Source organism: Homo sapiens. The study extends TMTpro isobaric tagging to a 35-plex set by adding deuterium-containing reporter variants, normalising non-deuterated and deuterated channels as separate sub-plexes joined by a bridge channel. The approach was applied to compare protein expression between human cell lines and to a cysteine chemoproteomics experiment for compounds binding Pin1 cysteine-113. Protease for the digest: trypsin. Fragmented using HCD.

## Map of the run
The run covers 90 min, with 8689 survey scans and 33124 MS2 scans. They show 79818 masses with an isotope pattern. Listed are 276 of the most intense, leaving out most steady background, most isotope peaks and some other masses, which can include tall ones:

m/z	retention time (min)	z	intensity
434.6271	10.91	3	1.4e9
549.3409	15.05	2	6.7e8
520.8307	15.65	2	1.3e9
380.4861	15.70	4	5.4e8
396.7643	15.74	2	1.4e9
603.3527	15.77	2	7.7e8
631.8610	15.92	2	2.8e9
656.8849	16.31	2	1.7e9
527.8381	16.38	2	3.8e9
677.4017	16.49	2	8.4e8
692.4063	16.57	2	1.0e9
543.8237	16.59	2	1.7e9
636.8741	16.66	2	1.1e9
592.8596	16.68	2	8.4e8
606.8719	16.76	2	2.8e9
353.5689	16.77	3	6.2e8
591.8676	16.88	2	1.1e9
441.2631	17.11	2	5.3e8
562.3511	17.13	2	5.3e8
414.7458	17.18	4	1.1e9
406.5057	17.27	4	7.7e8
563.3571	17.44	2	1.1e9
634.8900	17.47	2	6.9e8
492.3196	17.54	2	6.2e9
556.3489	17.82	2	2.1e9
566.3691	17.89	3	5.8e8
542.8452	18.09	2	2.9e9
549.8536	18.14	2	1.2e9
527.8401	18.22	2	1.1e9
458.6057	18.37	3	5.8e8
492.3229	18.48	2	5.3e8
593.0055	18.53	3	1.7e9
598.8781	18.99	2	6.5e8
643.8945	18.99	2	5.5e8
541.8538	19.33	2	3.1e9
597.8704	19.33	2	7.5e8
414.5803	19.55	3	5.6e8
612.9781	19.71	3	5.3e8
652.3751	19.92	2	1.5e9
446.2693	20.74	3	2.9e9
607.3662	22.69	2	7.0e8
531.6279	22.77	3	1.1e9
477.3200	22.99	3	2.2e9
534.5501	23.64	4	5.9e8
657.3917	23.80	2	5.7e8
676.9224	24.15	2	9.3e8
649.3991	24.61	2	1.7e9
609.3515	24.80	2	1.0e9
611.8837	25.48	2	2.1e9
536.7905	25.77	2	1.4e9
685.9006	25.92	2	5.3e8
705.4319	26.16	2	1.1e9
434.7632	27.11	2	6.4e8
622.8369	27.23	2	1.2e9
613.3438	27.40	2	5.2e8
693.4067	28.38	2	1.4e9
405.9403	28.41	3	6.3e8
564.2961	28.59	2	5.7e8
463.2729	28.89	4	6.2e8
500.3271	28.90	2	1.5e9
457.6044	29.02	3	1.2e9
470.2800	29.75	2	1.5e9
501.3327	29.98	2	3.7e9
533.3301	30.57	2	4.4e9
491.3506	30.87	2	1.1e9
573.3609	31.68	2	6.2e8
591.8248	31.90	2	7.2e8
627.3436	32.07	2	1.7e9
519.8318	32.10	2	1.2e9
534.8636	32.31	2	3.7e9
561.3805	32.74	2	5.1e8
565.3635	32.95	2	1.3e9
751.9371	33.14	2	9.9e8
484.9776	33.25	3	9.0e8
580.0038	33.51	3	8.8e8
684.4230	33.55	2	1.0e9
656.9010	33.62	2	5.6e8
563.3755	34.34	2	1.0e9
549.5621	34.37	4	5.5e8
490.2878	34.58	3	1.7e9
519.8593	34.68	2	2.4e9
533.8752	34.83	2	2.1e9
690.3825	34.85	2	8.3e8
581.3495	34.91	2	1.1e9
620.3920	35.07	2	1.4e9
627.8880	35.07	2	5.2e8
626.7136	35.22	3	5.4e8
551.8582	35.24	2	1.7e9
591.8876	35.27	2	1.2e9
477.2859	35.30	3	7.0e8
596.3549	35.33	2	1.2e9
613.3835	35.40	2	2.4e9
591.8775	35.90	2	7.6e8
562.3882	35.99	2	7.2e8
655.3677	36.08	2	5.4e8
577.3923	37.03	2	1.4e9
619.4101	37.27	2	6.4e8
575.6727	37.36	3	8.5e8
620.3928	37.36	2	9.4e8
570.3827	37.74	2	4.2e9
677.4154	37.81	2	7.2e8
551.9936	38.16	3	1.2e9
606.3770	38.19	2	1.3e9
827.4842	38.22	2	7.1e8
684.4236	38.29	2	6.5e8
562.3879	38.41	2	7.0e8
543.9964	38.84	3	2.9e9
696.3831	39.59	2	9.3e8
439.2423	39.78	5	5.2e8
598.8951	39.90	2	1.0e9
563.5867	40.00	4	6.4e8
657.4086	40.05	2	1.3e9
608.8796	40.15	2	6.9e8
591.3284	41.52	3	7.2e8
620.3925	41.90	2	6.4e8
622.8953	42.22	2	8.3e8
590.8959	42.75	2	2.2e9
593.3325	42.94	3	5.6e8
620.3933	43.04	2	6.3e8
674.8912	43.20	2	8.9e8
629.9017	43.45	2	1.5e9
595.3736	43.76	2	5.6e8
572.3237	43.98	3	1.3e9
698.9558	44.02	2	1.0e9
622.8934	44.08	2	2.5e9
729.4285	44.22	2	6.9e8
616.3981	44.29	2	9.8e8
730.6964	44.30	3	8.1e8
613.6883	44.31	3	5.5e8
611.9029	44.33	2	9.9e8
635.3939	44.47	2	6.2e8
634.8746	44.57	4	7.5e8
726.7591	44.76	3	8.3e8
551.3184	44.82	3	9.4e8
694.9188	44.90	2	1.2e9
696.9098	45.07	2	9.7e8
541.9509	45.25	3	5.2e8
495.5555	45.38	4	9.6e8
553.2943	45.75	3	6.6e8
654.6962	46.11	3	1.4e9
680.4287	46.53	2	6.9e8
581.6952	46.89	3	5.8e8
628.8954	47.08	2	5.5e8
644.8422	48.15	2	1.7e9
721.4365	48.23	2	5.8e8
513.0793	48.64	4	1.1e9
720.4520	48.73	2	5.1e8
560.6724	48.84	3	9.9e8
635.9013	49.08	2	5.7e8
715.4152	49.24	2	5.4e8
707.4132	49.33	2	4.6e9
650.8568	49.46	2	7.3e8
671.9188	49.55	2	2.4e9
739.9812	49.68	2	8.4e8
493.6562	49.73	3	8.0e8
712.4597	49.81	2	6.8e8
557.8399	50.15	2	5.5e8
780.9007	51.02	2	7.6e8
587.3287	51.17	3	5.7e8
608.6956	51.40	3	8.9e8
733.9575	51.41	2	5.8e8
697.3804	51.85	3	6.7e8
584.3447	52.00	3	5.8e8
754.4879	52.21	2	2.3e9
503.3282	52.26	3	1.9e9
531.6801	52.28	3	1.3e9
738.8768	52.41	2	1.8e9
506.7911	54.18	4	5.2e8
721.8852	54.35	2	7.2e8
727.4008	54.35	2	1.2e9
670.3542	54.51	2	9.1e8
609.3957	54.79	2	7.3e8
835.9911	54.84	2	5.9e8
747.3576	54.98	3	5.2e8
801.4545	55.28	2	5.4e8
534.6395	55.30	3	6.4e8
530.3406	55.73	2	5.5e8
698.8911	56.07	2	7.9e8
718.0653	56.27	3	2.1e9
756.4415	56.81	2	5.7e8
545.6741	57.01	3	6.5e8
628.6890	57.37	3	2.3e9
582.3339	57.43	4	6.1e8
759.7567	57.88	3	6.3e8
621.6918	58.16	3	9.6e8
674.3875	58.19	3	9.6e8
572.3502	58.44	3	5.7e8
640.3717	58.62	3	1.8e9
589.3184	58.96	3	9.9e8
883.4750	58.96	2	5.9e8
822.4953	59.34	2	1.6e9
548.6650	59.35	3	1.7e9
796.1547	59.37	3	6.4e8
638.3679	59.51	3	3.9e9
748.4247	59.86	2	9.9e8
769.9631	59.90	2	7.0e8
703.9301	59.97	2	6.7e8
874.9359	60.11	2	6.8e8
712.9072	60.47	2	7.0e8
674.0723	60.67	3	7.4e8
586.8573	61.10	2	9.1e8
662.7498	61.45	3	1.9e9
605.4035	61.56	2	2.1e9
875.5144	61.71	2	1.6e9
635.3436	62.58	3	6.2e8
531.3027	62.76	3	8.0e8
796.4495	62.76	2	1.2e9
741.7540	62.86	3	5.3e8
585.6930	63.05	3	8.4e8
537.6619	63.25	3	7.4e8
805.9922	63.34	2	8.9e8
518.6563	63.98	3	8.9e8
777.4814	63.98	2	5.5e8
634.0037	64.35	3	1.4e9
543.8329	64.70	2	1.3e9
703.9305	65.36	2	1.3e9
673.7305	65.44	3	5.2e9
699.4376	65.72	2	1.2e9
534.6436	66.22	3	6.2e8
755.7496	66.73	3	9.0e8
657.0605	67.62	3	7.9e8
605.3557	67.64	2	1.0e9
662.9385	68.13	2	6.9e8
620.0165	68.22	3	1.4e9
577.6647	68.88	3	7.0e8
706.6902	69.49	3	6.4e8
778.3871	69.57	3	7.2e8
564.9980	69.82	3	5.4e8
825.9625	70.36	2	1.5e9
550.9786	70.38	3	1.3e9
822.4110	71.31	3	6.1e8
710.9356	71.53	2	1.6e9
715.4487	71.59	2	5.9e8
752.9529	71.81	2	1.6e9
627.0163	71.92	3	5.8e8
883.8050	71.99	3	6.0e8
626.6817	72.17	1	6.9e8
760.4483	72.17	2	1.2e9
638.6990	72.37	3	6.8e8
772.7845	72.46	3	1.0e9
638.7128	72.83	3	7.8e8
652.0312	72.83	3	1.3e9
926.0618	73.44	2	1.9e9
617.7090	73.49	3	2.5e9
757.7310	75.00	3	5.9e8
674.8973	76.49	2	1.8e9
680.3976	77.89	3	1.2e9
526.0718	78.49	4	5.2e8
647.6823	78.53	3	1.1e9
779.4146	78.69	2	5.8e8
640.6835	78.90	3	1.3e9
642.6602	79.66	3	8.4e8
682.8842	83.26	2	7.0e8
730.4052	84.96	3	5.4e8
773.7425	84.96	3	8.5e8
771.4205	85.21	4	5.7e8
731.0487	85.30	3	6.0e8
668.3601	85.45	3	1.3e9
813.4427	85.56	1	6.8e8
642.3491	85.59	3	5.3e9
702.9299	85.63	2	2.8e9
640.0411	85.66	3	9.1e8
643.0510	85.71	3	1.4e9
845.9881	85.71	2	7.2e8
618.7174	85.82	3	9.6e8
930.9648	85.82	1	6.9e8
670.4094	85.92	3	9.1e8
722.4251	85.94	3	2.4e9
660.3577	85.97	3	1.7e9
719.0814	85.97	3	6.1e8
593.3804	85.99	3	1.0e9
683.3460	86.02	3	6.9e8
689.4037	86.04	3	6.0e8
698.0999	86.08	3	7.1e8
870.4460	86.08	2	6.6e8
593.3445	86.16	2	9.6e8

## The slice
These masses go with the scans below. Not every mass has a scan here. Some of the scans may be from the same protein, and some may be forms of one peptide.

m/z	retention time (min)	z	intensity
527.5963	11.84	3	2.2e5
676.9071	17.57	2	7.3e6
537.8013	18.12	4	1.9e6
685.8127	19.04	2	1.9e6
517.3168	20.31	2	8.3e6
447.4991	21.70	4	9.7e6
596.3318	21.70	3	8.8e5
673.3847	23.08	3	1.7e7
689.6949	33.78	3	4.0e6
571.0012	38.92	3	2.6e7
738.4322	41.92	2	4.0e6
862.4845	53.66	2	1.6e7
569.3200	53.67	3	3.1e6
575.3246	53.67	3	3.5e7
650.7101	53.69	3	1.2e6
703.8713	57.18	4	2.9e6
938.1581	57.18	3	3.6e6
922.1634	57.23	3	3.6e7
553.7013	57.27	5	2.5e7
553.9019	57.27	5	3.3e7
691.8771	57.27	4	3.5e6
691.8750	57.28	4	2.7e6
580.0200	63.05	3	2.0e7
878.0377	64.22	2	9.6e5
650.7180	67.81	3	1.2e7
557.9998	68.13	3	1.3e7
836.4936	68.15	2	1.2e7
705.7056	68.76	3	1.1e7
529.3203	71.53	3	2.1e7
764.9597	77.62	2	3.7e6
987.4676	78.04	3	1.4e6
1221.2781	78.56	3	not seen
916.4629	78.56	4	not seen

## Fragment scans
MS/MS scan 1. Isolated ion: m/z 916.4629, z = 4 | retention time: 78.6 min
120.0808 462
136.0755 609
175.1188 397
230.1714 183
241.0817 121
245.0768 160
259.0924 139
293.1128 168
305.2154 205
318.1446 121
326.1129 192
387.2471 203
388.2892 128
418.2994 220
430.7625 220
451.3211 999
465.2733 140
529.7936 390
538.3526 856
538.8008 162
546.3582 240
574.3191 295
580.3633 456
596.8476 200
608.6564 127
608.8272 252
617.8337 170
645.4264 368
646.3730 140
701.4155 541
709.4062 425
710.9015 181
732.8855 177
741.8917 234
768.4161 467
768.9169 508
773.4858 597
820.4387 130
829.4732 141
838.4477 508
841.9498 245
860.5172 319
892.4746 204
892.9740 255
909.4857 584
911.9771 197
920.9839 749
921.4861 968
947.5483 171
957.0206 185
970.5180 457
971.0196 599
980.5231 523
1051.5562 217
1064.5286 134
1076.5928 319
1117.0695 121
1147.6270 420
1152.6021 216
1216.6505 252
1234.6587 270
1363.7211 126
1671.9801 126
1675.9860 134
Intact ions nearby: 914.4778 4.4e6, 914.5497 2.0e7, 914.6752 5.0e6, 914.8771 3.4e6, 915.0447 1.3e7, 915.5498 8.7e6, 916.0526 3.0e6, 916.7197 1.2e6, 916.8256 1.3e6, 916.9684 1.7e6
Interpretation: [TMTpro]-YK[TMTpro]YEVEDFTGVYEEVDEEQYSK[TMTpro] selected as M+1
Certainty: 99%
Protein: DNA polymerase alpha catalytic subunit (POLA1, P09884)
Interpreted peaks:
F immonium	120.0808
Y immonium	136.0755
whole tag	305.2154
y1	451.3211
y2	538.3526
b4^2	596.8476
y3	701.4155
b6^2	710.9015
b7^2	768.4161
b7^2 M+1	768.9169
y4	829.4732
b8^2	841.9498
b9^2	892.4746
b9^2 M+1	892.9740
b10-18^2	911.9771
b10^2	920.9839
b10^2 M+1	921.4861
b11^2	970.5180
b11^2 M+1	971.0196

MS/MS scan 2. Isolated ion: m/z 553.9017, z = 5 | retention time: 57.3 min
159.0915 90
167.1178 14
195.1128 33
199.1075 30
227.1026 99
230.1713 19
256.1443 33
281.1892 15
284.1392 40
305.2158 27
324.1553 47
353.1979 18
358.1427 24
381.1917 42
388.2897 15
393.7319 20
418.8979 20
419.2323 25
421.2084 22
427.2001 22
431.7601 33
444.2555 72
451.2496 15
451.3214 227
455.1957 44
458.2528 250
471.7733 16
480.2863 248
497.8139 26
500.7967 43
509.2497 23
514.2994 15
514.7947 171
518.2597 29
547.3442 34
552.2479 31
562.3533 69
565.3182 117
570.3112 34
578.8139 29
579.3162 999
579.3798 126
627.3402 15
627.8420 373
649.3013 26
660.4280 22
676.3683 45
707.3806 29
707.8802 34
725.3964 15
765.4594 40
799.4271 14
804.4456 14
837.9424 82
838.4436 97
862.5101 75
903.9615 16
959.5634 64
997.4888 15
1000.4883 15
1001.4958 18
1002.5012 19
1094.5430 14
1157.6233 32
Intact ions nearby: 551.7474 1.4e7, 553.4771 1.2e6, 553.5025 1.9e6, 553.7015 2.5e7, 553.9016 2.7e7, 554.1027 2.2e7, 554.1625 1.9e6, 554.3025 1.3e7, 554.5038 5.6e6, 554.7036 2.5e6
Interpretation: [TMTpro]-GGRPNEIEPPPPEMPPWQK[TMTpro] selected as M+1
Certainty: 99%
Protein: Protein FAM98A (FAM98A, Q8NCA5) (or a close relative)
Interpreted peaks:
W immonium	159.0915
internal-PP-28	167.1178
internal-PP	195.1128
internal-EP-28	199.1075
internal-EP	227.1026
internal-PW-28	256.1443
internal-PW	284.1392
whole tag	305.2158
internal-EPP	324.1553
internal-PEM	358.1427
internal-PPW	381.1917
b5^2	393.7319
internal-EPPP	421.2084
y4^2	431.7601
y1	451.3214
internal-PPEM	455.1957
b6^2	458.2528
y5-17^2	471.7733
y5^2	480.2863
internal-PPWQ	509.2497
b7^2	514.7947
internal-PPPPE	518.2597
internal-PPPEM	552.2479
y2-17	562.3533
b8-18^2	570.3112
b8^2	579.3162
y2	579.3798
b9^2	627.8420
internal-PPPPEM	649.3013
b10^2	676.3683
y9^2	707.3806
y9^2 M+1	707.8802
y3	765.4594
b13^2	837.9424
b13^2 M+1	838.4436
y4	862.5101
y5	959.5634
b8	1157.6233

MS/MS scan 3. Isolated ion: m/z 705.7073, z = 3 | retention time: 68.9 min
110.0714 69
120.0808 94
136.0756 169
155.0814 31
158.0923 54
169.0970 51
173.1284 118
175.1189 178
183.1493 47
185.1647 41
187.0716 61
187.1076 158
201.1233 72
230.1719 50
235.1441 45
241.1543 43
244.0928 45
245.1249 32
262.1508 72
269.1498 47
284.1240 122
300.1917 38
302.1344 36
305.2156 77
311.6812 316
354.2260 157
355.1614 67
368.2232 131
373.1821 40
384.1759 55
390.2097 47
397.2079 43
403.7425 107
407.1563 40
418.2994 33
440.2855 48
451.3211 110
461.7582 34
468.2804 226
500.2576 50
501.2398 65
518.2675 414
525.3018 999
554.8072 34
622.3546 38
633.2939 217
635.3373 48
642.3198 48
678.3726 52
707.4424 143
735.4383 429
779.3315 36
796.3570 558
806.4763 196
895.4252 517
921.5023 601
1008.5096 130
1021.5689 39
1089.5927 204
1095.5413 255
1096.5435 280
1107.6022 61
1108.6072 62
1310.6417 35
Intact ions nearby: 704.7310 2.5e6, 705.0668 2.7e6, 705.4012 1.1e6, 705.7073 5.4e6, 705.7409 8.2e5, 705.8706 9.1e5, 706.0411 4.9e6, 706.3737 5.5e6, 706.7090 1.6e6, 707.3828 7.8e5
Interpretation: [TMTpro]-YGPIADVSIVYDQQSR
Certainty: 99%
Protein: Transformer-2 protein homolog beta (TRA2B, P62995)
Interpreted peaks:
Y immonium	136.0756
internal-GP	155.0814
y1-17	158.0923
internal-VS-18	169.0970
internal-SI-28	173.1284
y1	175.1189
internal-AD	187.0716
internal-VS	187.1076
internal-SI	201.1233
internal-DQ	244.0928
y2-17	245.1249
y2	262.1508
internal-DVS-18	284.1240
internal-VSI	300.1917
internal-DVS	302.1344
whole tag	305.2156
y3-17	373.1821
y3	390.2097
internal-PIAD	397.2079
internal-YDQ	407.1563
a1	440.2855
b1	468.2804
y4-18	500.2576
y4-17	501.2398
y4	518.2675
b2	525.3018
b3	622.3546
y5	633.2939
a4	707.4424
b4	735.4383
y6-17	779.3315
y6	796.3570
b5	806.4763
y7	895.4252
b6	921.5023
y8	1008.5096
b8-18	1089.5927
y9	1095.5413
y9 M+1	1096.5435
b8	1107.6022
b8 M+1	1108.6072

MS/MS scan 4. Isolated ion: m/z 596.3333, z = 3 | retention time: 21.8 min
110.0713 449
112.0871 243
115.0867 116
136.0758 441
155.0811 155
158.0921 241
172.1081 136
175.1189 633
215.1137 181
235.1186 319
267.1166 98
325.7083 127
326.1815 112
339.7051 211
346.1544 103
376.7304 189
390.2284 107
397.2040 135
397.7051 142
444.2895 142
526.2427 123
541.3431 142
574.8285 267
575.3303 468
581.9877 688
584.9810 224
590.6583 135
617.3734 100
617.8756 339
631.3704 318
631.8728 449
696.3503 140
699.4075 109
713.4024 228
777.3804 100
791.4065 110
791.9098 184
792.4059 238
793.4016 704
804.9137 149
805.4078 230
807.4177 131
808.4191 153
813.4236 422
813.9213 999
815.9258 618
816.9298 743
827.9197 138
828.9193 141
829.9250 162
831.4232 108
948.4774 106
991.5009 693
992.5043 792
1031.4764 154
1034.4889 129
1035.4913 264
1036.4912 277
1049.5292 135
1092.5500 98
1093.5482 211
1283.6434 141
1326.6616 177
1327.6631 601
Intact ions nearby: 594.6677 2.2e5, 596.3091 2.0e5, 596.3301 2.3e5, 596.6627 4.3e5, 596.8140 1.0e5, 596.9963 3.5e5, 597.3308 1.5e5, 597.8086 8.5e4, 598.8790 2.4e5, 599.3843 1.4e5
Interpretation: [TMTpro]-RPHTPTPGIYMGR
Certainty: 90%
Protein: Transformer-2 protein homolog beta (TRA2B, P62995)
Interpreted peaks:
H immonium	110.0713
R-17 immonium	112.0871
Y immonium	136.0758
y1-17	158.0921
y1	175.1189
y2-17	215.1137
b3-17^2	339.7051
y3-17	346.1544
b4-17^2	390.2284
y7^2	397.2040
y4	526.2427
b2-17	541.3431
b8^2	574.8285
p-17^3	590.6583
b9^2	631.3704
b9^2 M+1	631.8728
y6	696.3503
y7	793.4016
y9	991.5009
y9 M+1	992.5043
y10	1092.5500
y12	1326.6616

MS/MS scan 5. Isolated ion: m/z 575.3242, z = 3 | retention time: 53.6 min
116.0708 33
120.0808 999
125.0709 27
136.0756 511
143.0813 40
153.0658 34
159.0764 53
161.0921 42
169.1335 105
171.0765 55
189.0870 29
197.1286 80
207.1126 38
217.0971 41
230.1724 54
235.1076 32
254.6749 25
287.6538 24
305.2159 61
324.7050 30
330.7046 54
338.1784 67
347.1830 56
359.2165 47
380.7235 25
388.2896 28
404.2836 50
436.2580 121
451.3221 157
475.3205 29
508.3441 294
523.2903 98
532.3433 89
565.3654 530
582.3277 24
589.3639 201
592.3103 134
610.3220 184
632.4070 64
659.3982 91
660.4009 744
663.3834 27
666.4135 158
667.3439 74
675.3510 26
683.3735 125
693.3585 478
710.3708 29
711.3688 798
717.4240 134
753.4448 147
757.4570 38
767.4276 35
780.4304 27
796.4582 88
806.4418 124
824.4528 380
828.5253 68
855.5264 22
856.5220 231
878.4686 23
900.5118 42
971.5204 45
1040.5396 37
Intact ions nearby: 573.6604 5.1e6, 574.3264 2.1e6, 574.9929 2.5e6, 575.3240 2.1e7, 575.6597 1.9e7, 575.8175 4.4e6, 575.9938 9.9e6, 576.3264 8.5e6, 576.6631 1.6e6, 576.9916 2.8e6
Interpretation: [TMTpro]-MSSTIFSTGGK[TMTpro]
Certainty: 99%
Protein: Serine/threonine-protein kinase PAK 2 (PAK2, Q13177)
Interpreted peaks:
F immonium	120.0808
internal-TG	159.0764
internal-ST-28	161.0921
internal-ST-18	171.0765
internal-ST	189.0870
internal-FS-28	207.1126
internal-FS-18	217.0971
internal-FS	235.1076
y2^2	254.6749
whole tag	305.2159
y4-18^2	324.7050
b1	436.2580
y1	451.3221
y2	508.3441
b2	523.2903
y3	565.3654
a3	582.3277
b3-18	592.3103
b3	610.3220
y4	666.4135
a4	683.3735
b4-18	693.3585
b4	711.3688
y5	753.4448
a5	796.4582
b5-18	806.4418
b5	824.4528
y6	900.5118
b6	971.5204
b7-18	1040.5396

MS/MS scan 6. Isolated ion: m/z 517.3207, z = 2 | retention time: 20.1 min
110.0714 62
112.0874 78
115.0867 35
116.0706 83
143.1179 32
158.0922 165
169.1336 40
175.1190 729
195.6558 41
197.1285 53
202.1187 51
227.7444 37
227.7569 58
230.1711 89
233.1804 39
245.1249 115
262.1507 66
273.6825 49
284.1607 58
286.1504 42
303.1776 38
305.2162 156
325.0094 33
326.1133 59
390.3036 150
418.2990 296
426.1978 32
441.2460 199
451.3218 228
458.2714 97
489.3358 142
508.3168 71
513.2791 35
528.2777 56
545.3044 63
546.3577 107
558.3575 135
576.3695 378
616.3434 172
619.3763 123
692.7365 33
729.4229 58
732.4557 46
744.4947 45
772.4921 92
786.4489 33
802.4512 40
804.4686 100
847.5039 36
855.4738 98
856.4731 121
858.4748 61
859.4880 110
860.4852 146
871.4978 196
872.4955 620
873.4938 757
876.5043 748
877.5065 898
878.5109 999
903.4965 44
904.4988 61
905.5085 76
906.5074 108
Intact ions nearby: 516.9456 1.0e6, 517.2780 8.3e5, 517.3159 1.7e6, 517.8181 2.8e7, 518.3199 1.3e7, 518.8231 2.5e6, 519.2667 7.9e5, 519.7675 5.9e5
Interpretation: [TMTpro]-IASPVSR
Certainty: 98%
Protein: DNA polymerase alpha catalytic subunit (POLA1, P09884)
Interpreted peaks:
R-17 immonium	112.0874
y1-17	158.0922
y1	175.1190
y2-17	245.1249
y2	262.1507
internal-SPV	284.1607
whole tag	305.2162
a1	390.3036
b1	418.2990
y4-17	441.2460
y4	458.2714
b2	489.3358
p-18^2	508.3168
y5-17	528.2777
y5	545.3044
b3-18	558.3575
b3	576.3695
y6	616.3434
a5	744.4947
b5	772.4921

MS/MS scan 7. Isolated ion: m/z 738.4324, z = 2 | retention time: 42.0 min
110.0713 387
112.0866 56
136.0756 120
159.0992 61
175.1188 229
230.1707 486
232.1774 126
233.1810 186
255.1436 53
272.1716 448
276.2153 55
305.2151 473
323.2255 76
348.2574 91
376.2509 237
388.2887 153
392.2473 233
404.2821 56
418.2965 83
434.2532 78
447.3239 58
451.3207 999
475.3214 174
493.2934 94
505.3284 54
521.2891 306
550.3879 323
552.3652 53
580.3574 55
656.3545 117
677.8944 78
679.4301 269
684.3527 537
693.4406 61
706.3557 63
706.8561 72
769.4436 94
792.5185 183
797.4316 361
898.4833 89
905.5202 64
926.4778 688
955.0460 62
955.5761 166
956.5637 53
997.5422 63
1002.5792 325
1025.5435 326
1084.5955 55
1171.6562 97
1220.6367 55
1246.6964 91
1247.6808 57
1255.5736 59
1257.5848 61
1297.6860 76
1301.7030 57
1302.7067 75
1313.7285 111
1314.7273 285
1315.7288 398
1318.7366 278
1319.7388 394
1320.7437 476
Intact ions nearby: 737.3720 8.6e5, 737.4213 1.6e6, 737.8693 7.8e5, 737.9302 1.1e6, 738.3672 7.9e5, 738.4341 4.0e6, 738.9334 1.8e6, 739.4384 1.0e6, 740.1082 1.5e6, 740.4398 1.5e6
Interpretation: [TMTpro]-SEYLEVK[TMTpro]
Certainty: 99%
Protein: DNA polymerase alpha catalytic subunit (POLA1, P09884)
Interpreted peaks:
Y immonium	136.0756
whole tag	305.2151
b1	392.2473
y1	451.3207
a2	493.2934
b2	521.2891
y2	550.3879
a3	656.3545
y3	679.4301
b3	684.3527
a4	769.4436
y4	792.5185
b4	797.4316
a5	898.4833
b5	926.4778
y5	955.5761
b6	1025.5435

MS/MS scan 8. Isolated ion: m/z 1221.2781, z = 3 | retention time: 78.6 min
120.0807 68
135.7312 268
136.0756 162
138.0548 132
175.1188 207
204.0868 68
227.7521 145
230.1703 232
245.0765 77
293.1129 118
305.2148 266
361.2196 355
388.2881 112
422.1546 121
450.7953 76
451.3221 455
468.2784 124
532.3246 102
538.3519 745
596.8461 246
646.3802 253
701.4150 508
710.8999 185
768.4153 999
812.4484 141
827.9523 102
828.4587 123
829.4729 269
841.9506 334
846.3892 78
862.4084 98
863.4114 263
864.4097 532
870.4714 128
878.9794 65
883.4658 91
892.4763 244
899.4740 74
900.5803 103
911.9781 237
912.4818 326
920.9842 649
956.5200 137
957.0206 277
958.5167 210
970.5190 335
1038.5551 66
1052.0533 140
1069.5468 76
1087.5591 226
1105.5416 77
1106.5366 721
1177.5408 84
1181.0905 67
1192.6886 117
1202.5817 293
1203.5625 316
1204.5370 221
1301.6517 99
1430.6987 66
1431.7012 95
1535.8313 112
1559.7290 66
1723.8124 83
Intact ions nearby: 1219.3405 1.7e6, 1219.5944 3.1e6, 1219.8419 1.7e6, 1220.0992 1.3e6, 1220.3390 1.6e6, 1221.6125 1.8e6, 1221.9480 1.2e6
Interpretation: [TMTpro]-YK[TMTpro]YEVEDFTGVYEEVDEEQYSK[TMTpro]
Certainty: 99%
Protein: DNA polymerase alpha catalytic subunit (POLA1, P09884)
Interpreted peaks:
F immonium	120.0807
Y immonium	136.0756
internal-ED	245.0765
internal-YE	293.1129
whole tag	305.2148
internal-YEE	422.1546
b2^2	450.7953
y1	451.3221
b1	468.2784
b3^2	532.3246
y2	538.3519
b4^2	596.8461
b5^2	646.3802
y3	701.4150
b6^2	710.8999
b7^2	768.4153
y4-17	812.4484
y4	829.4729
b8^2	841.9506
b9-18^2	883.4658
b9^2	892.4763
b2	900.5803
b10-18^2	911.9781
b10-18^2 M+1	912.4818
b10^2	920.9842
y5	958.5167
b11^2	970.5190
b12^2	1052.0533
y6-18	1069.5468
y6	1087.5591
b14^2	1181.0905
b4	1192.6886
y7	1202.5817
y8	1301.6517
y9	1430.6987
y9 M+1	1431.7012
b7	1535.8313
y10	1559.7290

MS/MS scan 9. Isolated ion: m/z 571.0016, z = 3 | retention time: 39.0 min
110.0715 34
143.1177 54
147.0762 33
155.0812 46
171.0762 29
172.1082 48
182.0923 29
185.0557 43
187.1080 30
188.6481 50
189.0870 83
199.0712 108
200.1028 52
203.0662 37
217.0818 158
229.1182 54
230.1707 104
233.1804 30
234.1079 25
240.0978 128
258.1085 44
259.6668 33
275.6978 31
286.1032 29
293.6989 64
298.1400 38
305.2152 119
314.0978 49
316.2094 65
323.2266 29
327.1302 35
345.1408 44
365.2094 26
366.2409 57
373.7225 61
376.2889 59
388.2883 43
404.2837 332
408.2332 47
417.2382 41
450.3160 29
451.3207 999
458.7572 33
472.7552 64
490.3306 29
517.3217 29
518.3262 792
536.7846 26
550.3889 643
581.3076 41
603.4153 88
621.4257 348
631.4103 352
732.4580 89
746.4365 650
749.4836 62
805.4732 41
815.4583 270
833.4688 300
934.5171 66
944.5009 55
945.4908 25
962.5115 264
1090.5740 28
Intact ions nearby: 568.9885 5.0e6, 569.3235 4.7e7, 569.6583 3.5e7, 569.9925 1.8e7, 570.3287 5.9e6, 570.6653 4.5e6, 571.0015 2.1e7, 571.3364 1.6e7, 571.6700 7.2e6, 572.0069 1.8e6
Interpretation: [TMTpro]-VNLDSEQAVK[TMTpro]
Certainty: 99%
Protein: DNA polymerase delta subunit 3 (POLD3, Q15054)
Interpreted peaks:
internal-QA-28	172.1082
internal-DS-18	185.0557
internal-SE-28	189.0870
internal-SE-18	199.0712
internal-QA	200.1028
internal-DS	203.0662
internal-SE	217.0818
internal-LD	229.1182
internal-EQ-18	240.0978
internal-EQ	258.1085
y2^2	275.6978
whole tag	305.2152
internal-SEQ-18	327.1302
internal-SEQ	345.1408
a1	376.2889
b1	404.2837
y1	451.3207
a2	490.3306
b2	518.3262
y2	550.3889
a3	603.4153
y3	621.4257
b3	631.4103
y4-17	732.4580
b4	746.4365
y4	749.4836
a5	805.4732
b5-18	815.4583
b5	833.4688
a6	934.5171
b6-18	944.5009
b6-17	945.4908
b6	962.5115
b7	1090.5740

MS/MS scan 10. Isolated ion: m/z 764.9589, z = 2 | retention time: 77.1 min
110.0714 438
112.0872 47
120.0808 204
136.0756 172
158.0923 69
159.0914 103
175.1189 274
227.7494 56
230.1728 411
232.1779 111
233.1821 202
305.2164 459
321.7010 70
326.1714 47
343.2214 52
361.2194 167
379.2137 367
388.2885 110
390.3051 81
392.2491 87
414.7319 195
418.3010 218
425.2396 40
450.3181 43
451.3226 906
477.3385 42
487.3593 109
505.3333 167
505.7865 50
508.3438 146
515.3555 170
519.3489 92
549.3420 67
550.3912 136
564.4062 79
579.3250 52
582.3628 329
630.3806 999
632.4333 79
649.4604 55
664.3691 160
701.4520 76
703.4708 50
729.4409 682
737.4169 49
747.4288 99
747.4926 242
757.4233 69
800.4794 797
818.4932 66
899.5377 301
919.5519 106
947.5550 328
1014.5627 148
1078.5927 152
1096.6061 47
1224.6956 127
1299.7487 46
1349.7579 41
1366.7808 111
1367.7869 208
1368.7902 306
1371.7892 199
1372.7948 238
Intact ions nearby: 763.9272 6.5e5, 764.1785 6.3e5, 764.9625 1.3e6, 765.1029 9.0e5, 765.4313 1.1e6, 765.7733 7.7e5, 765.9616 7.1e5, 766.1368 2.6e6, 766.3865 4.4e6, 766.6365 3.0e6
Interpretation: [TMTpro]-PLDVAFMK[TMTpro]
Certainty: 98%
Protein: Septin-2 (SEPTIN2, Q15019)
Interpreted peaks:
F immonium	120.0808
whole tag	305.2164
y1	451.3226
a2	487.3593
b2	515.3555
y2	582.3628
b3	630.3806
a4	701.4520
b4	729.4409
b5	800.4794
y5	899.5377
b6	947.5550
y6	1014.5627
b7	1078.5927

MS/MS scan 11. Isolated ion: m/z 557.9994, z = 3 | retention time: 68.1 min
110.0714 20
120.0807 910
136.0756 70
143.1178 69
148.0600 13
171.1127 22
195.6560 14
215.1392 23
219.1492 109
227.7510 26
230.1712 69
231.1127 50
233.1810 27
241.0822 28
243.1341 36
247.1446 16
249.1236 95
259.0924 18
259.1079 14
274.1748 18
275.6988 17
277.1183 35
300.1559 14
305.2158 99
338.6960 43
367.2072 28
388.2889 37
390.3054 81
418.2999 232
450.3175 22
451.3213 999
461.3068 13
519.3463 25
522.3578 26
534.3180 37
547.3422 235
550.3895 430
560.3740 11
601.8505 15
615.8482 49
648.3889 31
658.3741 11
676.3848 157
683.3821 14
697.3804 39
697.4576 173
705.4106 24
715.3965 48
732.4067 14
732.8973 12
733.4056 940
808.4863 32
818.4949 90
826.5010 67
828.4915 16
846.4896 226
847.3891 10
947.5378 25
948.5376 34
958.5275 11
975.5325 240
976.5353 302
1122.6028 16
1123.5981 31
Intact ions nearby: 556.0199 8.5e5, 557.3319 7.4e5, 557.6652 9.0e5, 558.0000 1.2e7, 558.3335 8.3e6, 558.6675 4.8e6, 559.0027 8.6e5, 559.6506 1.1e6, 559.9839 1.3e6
Interpretation: [TMTpro]-IEEGIEFVK[TMTpro]
Certainty: 99%
Protein: Peptidylprolyl isomerase domain and WD repeat-containing protein 1 (PPWD1, Q96BP3)
Interpreted peaks:
F immonium	120.0807
internal-GI-28	143.1178
internal-GI	171.1127
internal-IE-28	215.1392
internal-FV-28	219.1492
internal-EE-18	241.0822
internal-IE	243.1341
internal-FV	247.1446
internal-EF-28	249.1236
internal-EE	259.0924
internal-EF-18	259.1079
y2^2	275.6988
internal-EF	277.1183
internal-EGI	300.1559
whole tag	305.2158
a1	390.3054
b1	418.2999
y1	451.3213
a2	519.3463
b2	547.3422
y2	550.3895
a3	648.3889
b3-18	658.3741
b3	676.3848
y3	697.4576
a4	705.4106
b4-18	715.3965
b4	733.4056
y4-18	808.4863
a5	818.4949
y4	826.5010
b5	846.4896
a6	947.5378
b6	975.5325
b7	1122.6028

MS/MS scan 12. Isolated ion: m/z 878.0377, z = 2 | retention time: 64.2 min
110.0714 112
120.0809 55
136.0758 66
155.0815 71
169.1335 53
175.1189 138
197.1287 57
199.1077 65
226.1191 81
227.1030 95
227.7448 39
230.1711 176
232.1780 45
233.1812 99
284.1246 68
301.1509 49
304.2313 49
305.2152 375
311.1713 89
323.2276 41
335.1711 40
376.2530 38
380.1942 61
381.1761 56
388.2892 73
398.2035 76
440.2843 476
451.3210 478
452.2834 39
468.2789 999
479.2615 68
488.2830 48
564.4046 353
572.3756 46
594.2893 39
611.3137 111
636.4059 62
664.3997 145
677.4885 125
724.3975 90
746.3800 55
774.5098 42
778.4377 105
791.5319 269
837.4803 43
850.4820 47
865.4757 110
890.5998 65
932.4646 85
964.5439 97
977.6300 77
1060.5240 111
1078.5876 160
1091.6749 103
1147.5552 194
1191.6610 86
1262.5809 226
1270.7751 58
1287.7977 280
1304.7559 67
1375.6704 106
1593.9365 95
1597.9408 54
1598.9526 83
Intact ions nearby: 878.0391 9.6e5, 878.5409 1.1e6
Interpretation: [TMTpro]-YPVNSVNILK[TMTpro]
Certainty: 99%
Protein: T-complex protein 1 subunit alpha (TCP1, P17987)
Interpreted peaks:
Y immonium	136.0758
internal-PV-28	169.1335
internal-PV	197.1287
internal-VNS	301.1509
whole tag	305.2152
internal-PVN	311.1713
internal-PVNS	398.2035
a1	440.2843
y1	451.3210
b1	468.2789
y2	564.4046
internal-PVNSVN	611.3137
a3	636.4059
b3	664.3997
y3	677.4885
y4-17	774.5098
b4	778.4377
y4	791.5319
a5	837.4803
b5	865.4757
y5	890.5998
b6	964.5439
y6	977.6300
b7	1078.5876
y7	1091.6749
b8	1191.6610
y9-17	1270.7751
y9	1287.7977
b9	1304.7559

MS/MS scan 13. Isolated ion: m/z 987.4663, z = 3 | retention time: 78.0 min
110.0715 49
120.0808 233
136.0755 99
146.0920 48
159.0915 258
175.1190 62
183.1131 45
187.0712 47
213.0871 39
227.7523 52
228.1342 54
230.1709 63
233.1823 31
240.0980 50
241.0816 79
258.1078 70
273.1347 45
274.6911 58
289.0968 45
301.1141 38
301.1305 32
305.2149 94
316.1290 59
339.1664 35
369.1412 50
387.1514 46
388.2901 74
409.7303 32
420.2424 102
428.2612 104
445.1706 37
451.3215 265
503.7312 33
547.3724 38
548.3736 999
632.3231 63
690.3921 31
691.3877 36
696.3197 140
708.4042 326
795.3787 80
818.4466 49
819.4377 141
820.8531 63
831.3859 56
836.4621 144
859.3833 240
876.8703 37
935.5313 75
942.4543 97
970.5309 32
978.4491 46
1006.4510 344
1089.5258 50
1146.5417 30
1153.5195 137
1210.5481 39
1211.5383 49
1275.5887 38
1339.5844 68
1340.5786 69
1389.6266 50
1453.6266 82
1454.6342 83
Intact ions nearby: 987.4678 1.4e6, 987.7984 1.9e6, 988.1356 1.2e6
Interpretation: [TMTpro]-DM[Oxidation]EYFFGENWEEQVQC[Carbamidomethyl]PK[TMTpro]
Certainty: 99%
Protein: Heme oxygenase 2 (HMOX2, P30519)
Interpreted peaks:
F immonium	120.0808
Y immonium	136.0755
W immonium	159.0915
internal-GE	187.0712
internal-QV	228.1342
internal-EQ-18	240.0980
internal-EQ	258.1078
internal-NW-28	273.1347
y2^2	274.6911
internal-QC[Carbamidomethyl]	289.0968
internal-GEN	301.1141
internal-NW	301.1305
whole tag	305.2149
internal-WE	316.1290
internal-EEQ-18	369.1412
internal-EEQ	387.1514
b1	420.2424
internal-WEE	445.1706
y1	451.3215
y2	548.3736
b3-64	632.3231
y3-18	690.3921
b3	696.3197
y3	708.4042
y4-18	818.4466
y4-17	819.4377
a4	831.3859
y4	836.4621
b4	859.3833
y5	935.5313
b5-64	942.4543
b5	1006.4510
b6-64	1089.5258
b7-64	1146.5417
b6	1153.5195
b7	1210.5481
b8-64	1275.5887
b8	1339.5844
b8 M+1	1340.5786
b9-64	1389.6266
b9	1453.6266
b9 M+1	1454.6342

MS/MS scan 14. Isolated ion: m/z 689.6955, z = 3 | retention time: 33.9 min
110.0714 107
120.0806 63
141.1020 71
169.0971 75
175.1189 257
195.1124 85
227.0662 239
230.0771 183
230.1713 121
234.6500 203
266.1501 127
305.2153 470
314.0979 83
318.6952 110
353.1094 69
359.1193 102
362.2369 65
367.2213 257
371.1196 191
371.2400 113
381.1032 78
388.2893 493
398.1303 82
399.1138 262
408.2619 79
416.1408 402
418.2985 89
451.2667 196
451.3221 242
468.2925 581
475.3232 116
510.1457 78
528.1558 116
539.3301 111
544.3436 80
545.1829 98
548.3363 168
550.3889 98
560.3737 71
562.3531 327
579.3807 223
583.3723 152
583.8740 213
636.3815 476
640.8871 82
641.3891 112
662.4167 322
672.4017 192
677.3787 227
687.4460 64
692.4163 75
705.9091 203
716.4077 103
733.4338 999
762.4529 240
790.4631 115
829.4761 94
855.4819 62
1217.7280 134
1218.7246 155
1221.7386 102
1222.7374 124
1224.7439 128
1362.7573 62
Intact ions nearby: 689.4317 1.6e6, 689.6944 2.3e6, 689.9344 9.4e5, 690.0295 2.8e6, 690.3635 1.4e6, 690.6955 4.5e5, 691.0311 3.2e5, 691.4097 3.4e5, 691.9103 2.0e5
Interpretation: [Acetyl]-SDNGELEDK[TMTpro]PPAPPVR
Certainty: 99%
Protein: Serine/threonine-protein kinase PAK 2 (PAK2, Q13177)
Interpreted peaks:
internal-PA-28	141.1020
internal-PA	169.0971
y1	175.1189
internal-PP	195.1124
b2-18	227.0662
internal-DN	230.0771
y4^2	234.6500
internal-PPA	266.1501
whole tag	305.2153
y6^2	318.6952
b3	359.1193
y7^2	367.2213
y3	371.2400
b4-18	398.1303
b4-17	399.1138
b4	416.1408
y4-17	451.2667
y4	468.2925
b5-17	528.1558
y5	539.3301
b5	545.1829
internal-DK[TMTpro]	548.3363
y8^2	583.3723
y8^2 M+1	583.8740
y6	636.3815
y9^2	640.8871
y9^2 M+1	641.3891
internal-EDK[TMTpro]	677.3787
y7-17	716.4077
y7	733.4338
internal-LEDK[TMTpro]	790.4631

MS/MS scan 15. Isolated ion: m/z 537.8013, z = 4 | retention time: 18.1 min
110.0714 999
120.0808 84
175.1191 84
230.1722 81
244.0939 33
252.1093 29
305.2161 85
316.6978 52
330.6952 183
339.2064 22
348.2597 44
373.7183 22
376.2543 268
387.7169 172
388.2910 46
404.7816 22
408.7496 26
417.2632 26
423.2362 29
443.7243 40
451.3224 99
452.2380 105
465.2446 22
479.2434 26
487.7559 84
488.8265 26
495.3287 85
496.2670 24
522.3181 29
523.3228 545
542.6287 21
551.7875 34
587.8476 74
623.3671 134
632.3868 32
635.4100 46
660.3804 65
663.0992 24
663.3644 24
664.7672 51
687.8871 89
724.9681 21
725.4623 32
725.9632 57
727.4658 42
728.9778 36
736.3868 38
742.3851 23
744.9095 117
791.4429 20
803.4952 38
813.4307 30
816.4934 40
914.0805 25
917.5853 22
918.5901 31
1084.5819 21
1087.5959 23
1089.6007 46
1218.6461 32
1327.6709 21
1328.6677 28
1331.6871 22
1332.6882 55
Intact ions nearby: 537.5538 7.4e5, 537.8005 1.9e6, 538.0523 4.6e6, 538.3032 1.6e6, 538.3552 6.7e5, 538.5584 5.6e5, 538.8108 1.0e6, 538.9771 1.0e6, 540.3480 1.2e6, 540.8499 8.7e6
Interpretation: [TMTpro]-AFHNEAQVNPERK[TMTpro]
Certainty: 99%
Protein: T-complex protein 1 subunit alpha (TCP1, P17987)
Interpreted peaks:
H immonium	110.0714
F immonium	120.0808
internal-NE	244.0939
internal-HN	252.1093
whole tag	305.2161
b3^2	330.6952
a1	348.2597
b1	376.2543
b4^2	387.7169
y4-17^2	408.7496
y4^2	417.2632
b5-17^2	443.7243
y1	451.3224
b5^2	452.2380
b6-17^2	479.2434
b6^2	487.7559
a2	495.3287
b2	523.3228
y11^3	542.6287
b7^2	551.7875
y7^2	587.8476
y8^2	623.3671
a3	632.3868
b3	660.3804
y9^2	687.8871
y10-17^2	736.3868
y10^2	744.9095
y11^2	813.4307
y4-17	816.4934

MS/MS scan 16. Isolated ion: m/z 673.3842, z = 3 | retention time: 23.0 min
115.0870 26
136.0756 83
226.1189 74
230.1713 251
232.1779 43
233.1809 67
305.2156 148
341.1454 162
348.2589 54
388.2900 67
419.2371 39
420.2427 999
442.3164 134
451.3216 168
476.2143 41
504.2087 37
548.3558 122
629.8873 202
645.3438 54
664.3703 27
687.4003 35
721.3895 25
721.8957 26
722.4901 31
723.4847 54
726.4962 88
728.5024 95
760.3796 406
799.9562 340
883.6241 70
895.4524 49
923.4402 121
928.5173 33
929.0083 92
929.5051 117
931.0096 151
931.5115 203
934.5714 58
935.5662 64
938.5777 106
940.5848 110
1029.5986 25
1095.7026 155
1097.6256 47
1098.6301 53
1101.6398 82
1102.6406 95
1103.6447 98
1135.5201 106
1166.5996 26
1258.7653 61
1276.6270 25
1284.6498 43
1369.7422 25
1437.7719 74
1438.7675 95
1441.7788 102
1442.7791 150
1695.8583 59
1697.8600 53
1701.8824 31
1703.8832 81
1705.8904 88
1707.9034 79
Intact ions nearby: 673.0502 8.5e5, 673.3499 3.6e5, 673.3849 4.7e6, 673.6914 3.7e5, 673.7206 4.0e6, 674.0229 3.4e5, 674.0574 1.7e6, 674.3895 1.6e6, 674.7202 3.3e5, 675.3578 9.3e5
Interpretation: [TMTpro]-DPQDYPDK[TMTpro]K[TMTpro]
Certainty: 99%
Protein: DNA polymerase alpha catalytic subunit (POLA1, P09884)
Interpreted peaks:
Y immonium	136.0756
internal-PQ	226.1189
whole tag	305.2156
internal-PQD	341.1454
b1	420.2427
y2^2	442.3164
y1	451.3216
internal-PQDY	504.2087
y4^2	548.3558
y5^2	629.8873
y6^2	687.4003
b4	760.3796
y8^2	799.9562
y2	883.6241
a5	895.4524
b5	923.4402
y4	1095.7026
b7	1135.5201
y5	1258.7653

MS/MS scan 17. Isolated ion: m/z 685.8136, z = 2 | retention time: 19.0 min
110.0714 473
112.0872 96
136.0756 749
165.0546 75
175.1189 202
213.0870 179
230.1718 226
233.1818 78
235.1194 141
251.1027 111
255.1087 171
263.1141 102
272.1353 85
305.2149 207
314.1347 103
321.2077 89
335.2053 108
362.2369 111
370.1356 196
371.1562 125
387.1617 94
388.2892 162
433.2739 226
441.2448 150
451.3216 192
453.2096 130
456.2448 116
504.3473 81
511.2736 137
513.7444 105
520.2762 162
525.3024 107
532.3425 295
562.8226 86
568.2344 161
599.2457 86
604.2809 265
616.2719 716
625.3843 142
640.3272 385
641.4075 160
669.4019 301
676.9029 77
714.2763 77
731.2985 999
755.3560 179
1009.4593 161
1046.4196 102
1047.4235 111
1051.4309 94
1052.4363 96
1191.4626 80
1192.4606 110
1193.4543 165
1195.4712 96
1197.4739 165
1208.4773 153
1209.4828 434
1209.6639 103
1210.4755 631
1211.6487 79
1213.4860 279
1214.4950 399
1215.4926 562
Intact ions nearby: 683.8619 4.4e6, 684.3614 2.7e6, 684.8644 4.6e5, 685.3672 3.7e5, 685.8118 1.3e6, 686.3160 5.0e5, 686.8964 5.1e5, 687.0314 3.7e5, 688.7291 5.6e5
Interpretation: [TMTpro]-GYDDRDYY
Certainty: 95%
Protein: Transformer-2 protein homolog beta (TRA2B, P62995)
Interpreted peaks:
R-17 immonium	112.0872
Y immonium	136.0756
whole tag	305.2149
b1	362.2369
internal-DDR	387.1617
b6^2	513.7444
b2	525.3024
y4-17	599.2457
y4	616.2719
b3	640.3272
y5-17	714.2763
y5	731.2985
b4	755.3560
b6-17	1009.4593

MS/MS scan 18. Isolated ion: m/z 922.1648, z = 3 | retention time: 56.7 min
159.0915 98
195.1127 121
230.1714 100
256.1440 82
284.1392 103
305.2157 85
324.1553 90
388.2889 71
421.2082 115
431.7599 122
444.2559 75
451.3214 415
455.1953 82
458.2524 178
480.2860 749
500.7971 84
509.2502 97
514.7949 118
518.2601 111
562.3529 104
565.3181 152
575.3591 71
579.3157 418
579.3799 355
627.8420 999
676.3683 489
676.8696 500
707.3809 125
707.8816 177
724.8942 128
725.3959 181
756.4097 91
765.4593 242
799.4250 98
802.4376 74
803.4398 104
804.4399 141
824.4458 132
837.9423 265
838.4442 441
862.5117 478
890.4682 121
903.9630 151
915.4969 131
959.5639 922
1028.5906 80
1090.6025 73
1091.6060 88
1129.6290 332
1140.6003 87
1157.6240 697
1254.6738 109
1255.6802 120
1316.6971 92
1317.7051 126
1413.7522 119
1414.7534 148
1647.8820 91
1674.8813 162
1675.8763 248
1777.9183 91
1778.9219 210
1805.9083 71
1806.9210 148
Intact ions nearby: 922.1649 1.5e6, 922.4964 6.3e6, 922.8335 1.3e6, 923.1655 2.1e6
Interpretation: [TMTpro]-GGRPNEIEPPPPEMPPWQK[TMTpro]
Certainty: 99%
Protein: Protein FAM98A (FAM98A, Q8NCA5) (or a close relative)
Interpreted peaks:
W immonium	159.0915
internal-PP	195.1127
internal-PW-28	256.1440
internal-PW	284.1392
whole tag	305.2157
internal-EPP	324.1553
internal-EPPP	421.2082
y4^2	431.7599
y1	451.3214
internal-PPEM	455.1953
b6^2	458.2524
y5^2	480.2860
internal-PPWQ	509.2502
b7^2	514.7949
internal-PPPPE	518.2601
y2-17	562.3529
b3	575.3591
b8^2	579.3157
y2	579.3799
b9^2	627.8420
b10^2	676.3683
b10^2 M+1	676.8696
y9^2	707.3809
y9^2 M+1	707.8816
b11^2	724.8942
b11^2 M+1	725.3959
y3	765.4593
y11^2	804.4399
b13^2	837.9423
b13^2 M+1	838.4442
y4	862.5117
b6	915.4969
y5	959.5639
b7	1028.5906
y6	1090.6025
y6 M+1	1091.6060
a8	1129.6290
b8-17	1140.6003
b8	1157.6240
b9	1254.6738
b9 M+1	1255.6802
y8	1316.6971
y8 M+1	1317.7051
y9	1413.7522
y9 M+1	1414.7534
b13	1674.8813
b13 M+1	1675.8763
a14	1777.9183
b14	1805.9083
b14 M+1	1806.9210

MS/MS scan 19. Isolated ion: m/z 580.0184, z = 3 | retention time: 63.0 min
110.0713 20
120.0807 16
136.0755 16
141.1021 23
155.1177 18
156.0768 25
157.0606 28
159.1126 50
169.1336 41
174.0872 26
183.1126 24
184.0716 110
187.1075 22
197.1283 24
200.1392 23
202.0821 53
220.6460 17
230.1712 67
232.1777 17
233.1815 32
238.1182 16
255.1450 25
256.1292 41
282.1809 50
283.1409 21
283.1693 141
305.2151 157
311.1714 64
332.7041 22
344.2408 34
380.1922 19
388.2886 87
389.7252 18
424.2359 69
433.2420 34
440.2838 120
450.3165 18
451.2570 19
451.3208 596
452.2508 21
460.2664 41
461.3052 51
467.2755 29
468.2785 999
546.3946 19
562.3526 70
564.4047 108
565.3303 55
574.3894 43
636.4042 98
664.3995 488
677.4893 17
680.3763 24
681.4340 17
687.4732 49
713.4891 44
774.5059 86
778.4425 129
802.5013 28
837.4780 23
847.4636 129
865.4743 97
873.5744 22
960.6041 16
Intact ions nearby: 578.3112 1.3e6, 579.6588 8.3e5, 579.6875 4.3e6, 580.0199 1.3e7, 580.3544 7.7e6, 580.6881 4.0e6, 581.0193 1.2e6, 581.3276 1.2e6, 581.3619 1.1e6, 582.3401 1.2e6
Relative to scan 12, this peptide measures about 17.03 Da lighter. Shared peaks include that scan's b1, b3, b4, b5, y1, y2 and y3. Shifted by that mass: that scan's y4 to 774.5059, y5 to 873.5744, y6 to 960.6041.
Interpretation: [TMTpro]-YPVNSVN[Ammonia-loss]ILK[TMTpro]
Certainty: 75%
Could also be: none of these 25%
Protein: T-complex protein 1 subunit alpha (TCP1, P17987), if the peptide is right
Interpreted peaks:
Y immonium	136.0755
internal-SV-28	159.1126
internal-PV-28	169.1336
internal-NS-28	174.0872
internal-NS-18	184.0716
internal-SV	187.1075
internal-PV	197.1283
internal-NS	202.0821
whole tag	305.2151
internal-PVN	311.1714
a1	440.2838
y1	451.3208
b1	468.2785
y2-18	546.3946
y2	564.4047
b2	565.3303
a3	636.4042
b3	664.3995
y3	677.4893
y4	774.5059
b4	778.4425
a5	837.4780
b5-18	847.4636
b5	865.4743
y5	873.5744
y6	960.6041

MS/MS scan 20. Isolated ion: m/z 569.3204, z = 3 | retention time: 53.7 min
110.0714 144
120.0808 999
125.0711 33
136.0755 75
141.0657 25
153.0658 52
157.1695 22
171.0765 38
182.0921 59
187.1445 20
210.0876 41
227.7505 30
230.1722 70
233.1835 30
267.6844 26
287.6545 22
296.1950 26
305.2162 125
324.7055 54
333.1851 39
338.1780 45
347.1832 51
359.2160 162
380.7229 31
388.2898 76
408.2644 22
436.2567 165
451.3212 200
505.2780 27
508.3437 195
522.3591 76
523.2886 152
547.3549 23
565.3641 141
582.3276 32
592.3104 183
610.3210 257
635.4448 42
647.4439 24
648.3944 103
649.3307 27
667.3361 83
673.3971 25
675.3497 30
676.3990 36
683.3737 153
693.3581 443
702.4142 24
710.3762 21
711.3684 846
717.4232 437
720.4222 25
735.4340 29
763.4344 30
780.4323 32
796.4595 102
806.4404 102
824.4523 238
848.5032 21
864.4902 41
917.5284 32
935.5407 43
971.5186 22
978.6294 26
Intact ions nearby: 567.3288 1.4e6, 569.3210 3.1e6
Relative to scan 5, this peptide measures about 18.01 Da lighter. Recurring here: that scan's b2, b3, b4, b5, b6, y1, y2 and y3. Shifted by that mass: that scan's y5 to 735.4340.
Interpretation: [TMTpro]-MSSTIFST[Dehydrated]GGK[TMTpro]
Certainty: 85%
Could also be: none of these 15%
Protein: Serine/threonine-protein kinase PAK 2 (PAK2, Q13177)
Interpreted peaks:
F immonium	120.0808
internal-T[Dehydrated]G	141.0657
internal-ST[Dehydrated]-18	153.0658
internal-ST[Dehydrated]	171.0765
whole tag	305.2162
y4^2	324.7055
y5-18^2	359.2160
a1	408.2644
b1	436.2567
y1	451.3212
b2-18	505.2780
y2	508.3437
b2	523.2886
y3-18	547.3549
y3	565.3641
a3	582.3276
b3-18	592.3104
b3	610.3210
a4	683.3737
b4-18	693.3581
b4	711.3684
y5-18	717.4232
y5	735.4340
a5	796.4595
b5-18	806.4404
b5	824.4523
y6-18	864.4902
b6	971.5186

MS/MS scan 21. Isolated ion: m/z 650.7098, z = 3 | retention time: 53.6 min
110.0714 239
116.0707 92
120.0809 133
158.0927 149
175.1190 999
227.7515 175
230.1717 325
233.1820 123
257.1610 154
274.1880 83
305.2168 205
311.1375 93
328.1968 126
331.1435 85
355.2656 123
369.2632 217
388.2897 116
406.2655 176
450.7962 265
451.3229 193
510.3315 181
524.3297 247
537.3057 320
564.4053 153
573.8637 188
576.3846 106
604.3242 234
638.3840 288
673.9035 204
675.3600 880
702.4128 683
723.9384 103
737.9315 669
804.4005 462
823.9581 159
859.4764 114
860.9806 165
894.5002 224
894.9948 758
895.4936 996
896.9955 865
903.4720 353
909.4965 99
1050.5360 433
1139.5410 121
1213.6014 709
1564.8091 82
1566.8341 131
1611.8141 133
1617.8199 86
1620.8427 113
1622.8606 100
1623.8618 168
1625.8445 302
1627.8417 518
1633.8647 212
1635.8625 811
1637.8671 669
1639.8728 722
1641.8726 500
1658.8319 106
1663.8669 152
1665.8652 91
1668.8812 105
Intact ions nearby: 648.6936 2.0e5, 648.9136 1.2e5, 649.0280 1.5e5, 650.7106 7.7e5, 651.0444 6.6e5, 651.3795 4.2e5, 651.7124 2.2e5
Interpretation: [TMTpro]-K[TMTpro]YFVEAGAMAVR
Certainty: 99%
Protein: T-complex protein 1 subunit alpha (TCP1, P17987)
Interpreted peaks:
F immonium	120.0809
y1-17	158.0927
y1	175.1190
y2-17	257.1610
y2	274.1880
whole tag	305.2168
y3-17	328.1968
internal-AGAM	331.1435
b1^2	369.2632
b2^2	450.7962
b3^2	524.3297
b4^2	573.8637
y6	604.3242
b5^2	638.3840
b6^2	673.9035
y7	675.3600
b7^2	702.4128
b8^2	737.9315
y8	804.4005
y9	903.4720
y10	1050.5360
y11	1213.6014

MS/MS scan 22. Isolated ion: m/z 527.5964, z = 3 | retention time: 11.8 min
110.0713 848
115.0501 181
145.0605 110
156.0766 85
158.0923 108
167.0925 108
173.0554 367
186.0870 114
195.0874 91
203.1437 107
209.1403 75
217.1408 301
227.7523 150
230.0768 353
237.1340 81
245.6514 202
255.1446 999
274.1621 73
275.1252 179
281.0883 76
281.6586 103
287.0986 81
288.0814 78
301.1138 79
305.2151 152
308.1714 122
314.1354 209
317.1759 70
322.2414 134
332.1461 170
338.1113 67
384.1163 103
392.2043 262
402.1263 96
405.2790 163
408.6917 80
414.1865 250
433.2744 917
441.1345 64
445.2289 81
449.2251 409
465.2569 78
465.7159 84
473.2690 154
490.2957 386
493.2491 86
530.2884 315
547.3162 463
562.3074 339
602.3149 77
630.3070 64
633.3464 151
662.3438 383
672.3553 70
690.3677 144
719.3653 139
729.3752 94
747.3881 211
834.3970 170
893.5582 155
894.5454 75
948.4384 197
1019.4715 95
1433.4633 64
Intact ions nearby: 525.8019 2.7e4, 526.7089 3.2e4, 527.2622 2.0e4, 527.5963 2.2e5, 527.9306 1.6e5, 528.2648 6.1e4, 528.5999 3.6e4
Interpretation: [TMTpro]-QGGDGDGGALGHHV
Certainty: 99%
Protein: Septin-2 (SEPTIN2, Q15019)
Interpreted peaks:
H immonium	110.0713
internal-GG	115.0501
internal-GD-28	145.0605
internal-GH-28	167.0925
internal-GD	173.0554
internal-GGA	186.0870
internal-GH	195.0874
internal-GGD	230.0768
y2-18	237.1340
y2	255.1446
internal-HH	275.1252
y5^2	281.6586
internal-GGDG	287.0986
internal-DGD	288.0814
internal-DGGA	301.1138
whole tag	305.2151
internal-LGH	308.1714
y6^2	317.1759
internal-GHH	332.1461
y3	392.2043
a1	405.2790
b1	433.2744
internal-LGHH	445.2289
y4	449.2251
b2-17	473.2690
b2	490.2957
b3-17	530.2884
b3	547.3162
y5	562.3074
y6	633.3464
b4	662.3438
y7	690.3677
b5	719.3653
y8	747.3881
b6	834.3970
b8	948.4384
b9	1019.4715

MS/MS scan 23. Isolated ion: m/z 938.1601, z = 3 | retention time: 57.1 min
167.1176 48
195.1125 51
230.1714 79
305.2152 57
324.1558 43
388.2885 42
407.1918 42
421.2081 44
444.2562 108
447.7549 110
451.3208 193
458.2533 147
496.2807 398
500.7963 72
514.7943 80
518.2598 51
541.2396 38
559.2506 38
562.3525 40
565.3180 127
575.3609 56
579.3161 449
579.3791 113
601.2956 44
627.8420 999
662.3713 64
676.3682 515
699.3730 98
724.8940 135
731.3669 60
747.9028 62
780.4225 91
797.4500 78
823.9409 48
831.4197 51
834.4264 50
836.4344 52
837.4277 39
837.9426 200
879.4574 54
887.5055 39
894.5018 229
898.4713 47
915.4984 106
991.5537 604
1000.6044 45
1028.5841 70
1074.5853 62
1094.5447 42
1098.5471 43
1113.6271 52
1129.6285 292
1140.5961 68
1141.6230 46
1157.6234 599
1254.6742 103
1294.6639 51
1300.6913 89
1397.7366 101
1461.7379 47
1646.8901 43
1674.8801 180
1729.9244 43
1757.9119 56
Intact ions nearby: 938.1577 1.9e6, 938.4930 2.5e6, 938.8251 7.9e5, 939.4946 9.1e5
Compared with scan 18, the neutral mass is about 47.99 Da heavier. The peaks in common include that scan's b9, b9^2, b10^2, b11^2, b13, b13^2, y1 and y2. Shifted by that mass, divided by the ion's charge: that scan's y9 to 1461.7379, y9^2 to 731.3669.
Interpretation: [TMTpro]-GGRPNEIEPPPPEM[Oxidation]PPW[Dioxidation]QK[TMTpro]
Certainty: 90%
Protein: Protein FAM98A (FAM98A, Q8NCA5) (or a close relative)
Interpreted peaks:
internal-PP-28	167.1176
internal-PP	195.1125
whole tag	305.2152
internal-EPP	324.1558
internal-EPPP	421.2081
y4^2	447.7549
y1	451.3208
b6^2	458.2533
y5^2	496.2807
b7^2	514.7943
internal-PPPPE	518.2598
internal-PPW[Dioxidation]Q	541.2396
y2-17	562.3525
b3	575.3609
b8^2	579.3161
y2	579.3791
b9^2	627.8420
b10^2	676.3682
y9-64^2	699.3730
b11^2	724.8940
y9^2	731.3669
y3-17	780.4225
y3	797.4500
b13^2	837.9426
a6	887.5055
y4	894.5018
b6-17	898.4713
b6	915.4984
y5	991.5537
b7	1028.5841
y6-64	1074.5853
a8	1129.6285
b8-17	1140.5961
b8	1157.6234
b9	1254.6742
y8-64	1300.6913
y9-64	1397.7366
y9	1461.7379
a13	1646.8901
b13	1674.8801
b14-64	1757.9119

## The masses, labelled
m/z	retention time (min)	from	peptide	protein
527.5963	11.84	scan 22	[TMTpro]-QGGDGDGGALGHHV	SEPTIN2
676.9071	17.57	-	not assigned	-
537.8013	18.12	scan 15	[TMTpro]-AFHNEAQVNPERK[TMTpro]	TCP1
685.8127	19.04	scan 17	[TMTpro]-GYDDRDYY	TRA2B
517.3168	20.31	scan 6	[TMTpro]-IASPVSR	POLA1
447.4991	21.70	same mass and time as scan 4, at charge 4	[TMTpro]-RPHTPTPGIYMGR	TRA2B
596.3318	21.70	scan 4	[TMTpro]-RPHTPTPGIYMGR	TRA2B
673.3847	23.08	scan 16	[TMTpro]-DPQDYPDK[TMTpro]K[TMTpro]	POLA1
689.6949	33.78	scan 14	[Acetyl]-SDNGELEDK[TMTpro]PPAPPVR	PAK2
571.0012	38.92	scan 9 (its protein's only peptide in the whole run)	[TMTpro]-VNLDSEQAVK[TMTpro]	POLD3 (rests on one peptide)
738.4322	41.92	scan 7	[TMTpro]-SEYLEVK[TMTpro]	POLA1
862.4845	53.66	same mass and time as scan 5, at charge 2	[TMTpro]-MSSTIFSTGGK[TMTpro]	PAK2
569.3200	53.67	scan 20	[TMTpro]-MSSTIFST[Dehydrated]GGK[TMTpro]	PAK2
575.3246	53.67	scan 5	[TMTpro]-MSSTIFSTGGK[TMTpro]	PAK2
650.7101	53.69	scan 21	[TMTpro]-K[TMTpro]YFVEAGAMAVR	TCP1
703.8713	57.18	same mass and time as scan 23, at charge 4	[TMTpro]-GGRPNEIEPPPPEM[Oxidation]PPW[Dioxidation]QK[TMTpro]	FAM98A (or a close relative)
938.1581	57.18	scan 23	[TMTpro]-GGRPNEIEPPPPEM[Oxidation]PPW[Dioxidation]QK[TMTpro]	FAM98A (or a close relative)
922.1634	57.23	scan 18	[TMTpro]-GGRPNEIEPPPPEMPPWQK[TMTpro]	FAM98A (or a close relative)
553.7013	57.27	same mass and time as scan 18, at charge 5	[TMTpro]-GGRPNEIEPPPPEMPPWQK[TMTpro]	FAM98A (or a close relative)
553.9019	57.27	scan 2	[TMTpro]-GGRPNEIEPPPPEMPPWQK[TMTpro] selected as M+1	FAM98A (or a close relative)
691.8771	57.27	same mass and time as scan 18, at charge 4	[TMTpro]-GGRPNEIEPPPPEMPPWQK[TMTpro]	FAM98A (or a close relative)
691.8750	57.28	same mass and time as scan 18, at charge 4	[TMTpro]-GGRPNEIEPPPPEMPPWQK[TMTpro]	FAM98A (or a close relative)
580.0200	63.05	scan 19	[TMTpro]-YPVNSVN[Ammonia-loss]ILK[TMTpro] (uncertain)	TCP1, if the peptide is right
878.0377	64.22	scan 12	[TMTpro]-YPVNSVNILK[TMTpro]	TCP1
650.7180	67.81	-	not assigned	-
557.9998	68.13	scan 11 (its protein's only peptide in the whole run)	[TMTpro]-IEEGIEFVK[TMTpro]	PPWD1 (rests on one peptide)
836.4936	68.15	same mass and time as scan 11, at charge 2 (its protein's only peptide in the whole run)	[TMTpro]-IEEGIEFVK[TMTpro]	PPWD1 (rests on one peptide)
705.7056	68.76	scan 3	[TMTpro]-YGPIADVSIVYDQQSR	TRA2B
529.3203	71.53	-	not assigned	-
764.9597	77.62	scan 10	[TMTpro]-PLDVAFMK[TMTpro]	SEPTIN2
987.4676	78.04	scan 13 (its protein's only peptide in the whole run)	[TMTpro]-DM[Oxidation]EYFFGENWEEQVQC[Carbamidomethyl]PK[TMTpro]	HMOX2 (rests on one peptide)
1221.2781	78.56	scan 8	[TMTpro]-YK[TMTpro]YEVEDFTGVYEEVDEEQYSK[TMTpro]	POLA1
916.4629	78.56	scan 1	[TMTpro]-YK[TMTpro]YEVEDFTGVYEEVDEEQYSK[TMTpro] selected as M+1	POLA1

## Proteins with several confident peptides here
- Scans 1, 6, 7, 8 and 16: 4 peptides of DNA polymerase alpha catalytic subunit (POLA1, P09884). These scans cover residues 47-68, 207-213, 450-456 and 1142-1150 of its 1462 residues.
- Scans 3, 4 and 17: 3 peptides of Transformer-2 protein homolog beta (TRA2B, P62995). These scans cover residues 141-156, 198-210 and 229-236 of its 288 residues.
- Scans 5, 14 and 20: 2 peptides of Serine/threonine-protein kinase PAK 2 (PAK2, Q13177). These scans cover residues 2-28 of its 524 residues.
- Scans 10 and 22: 2 peptides of Septin-2 (SEPTIN2, Q15019). These scans cover residues 162-169 and 348-361 of its 361 residues.
- Scans 12, 15 and 21: 3 peptides of T-complex protein 1 subunit alpha (TCP1, P17987). These scans cover residues 190-199, 298-309 and 469-481 of its 556 residues. Scan 19 may belong here too.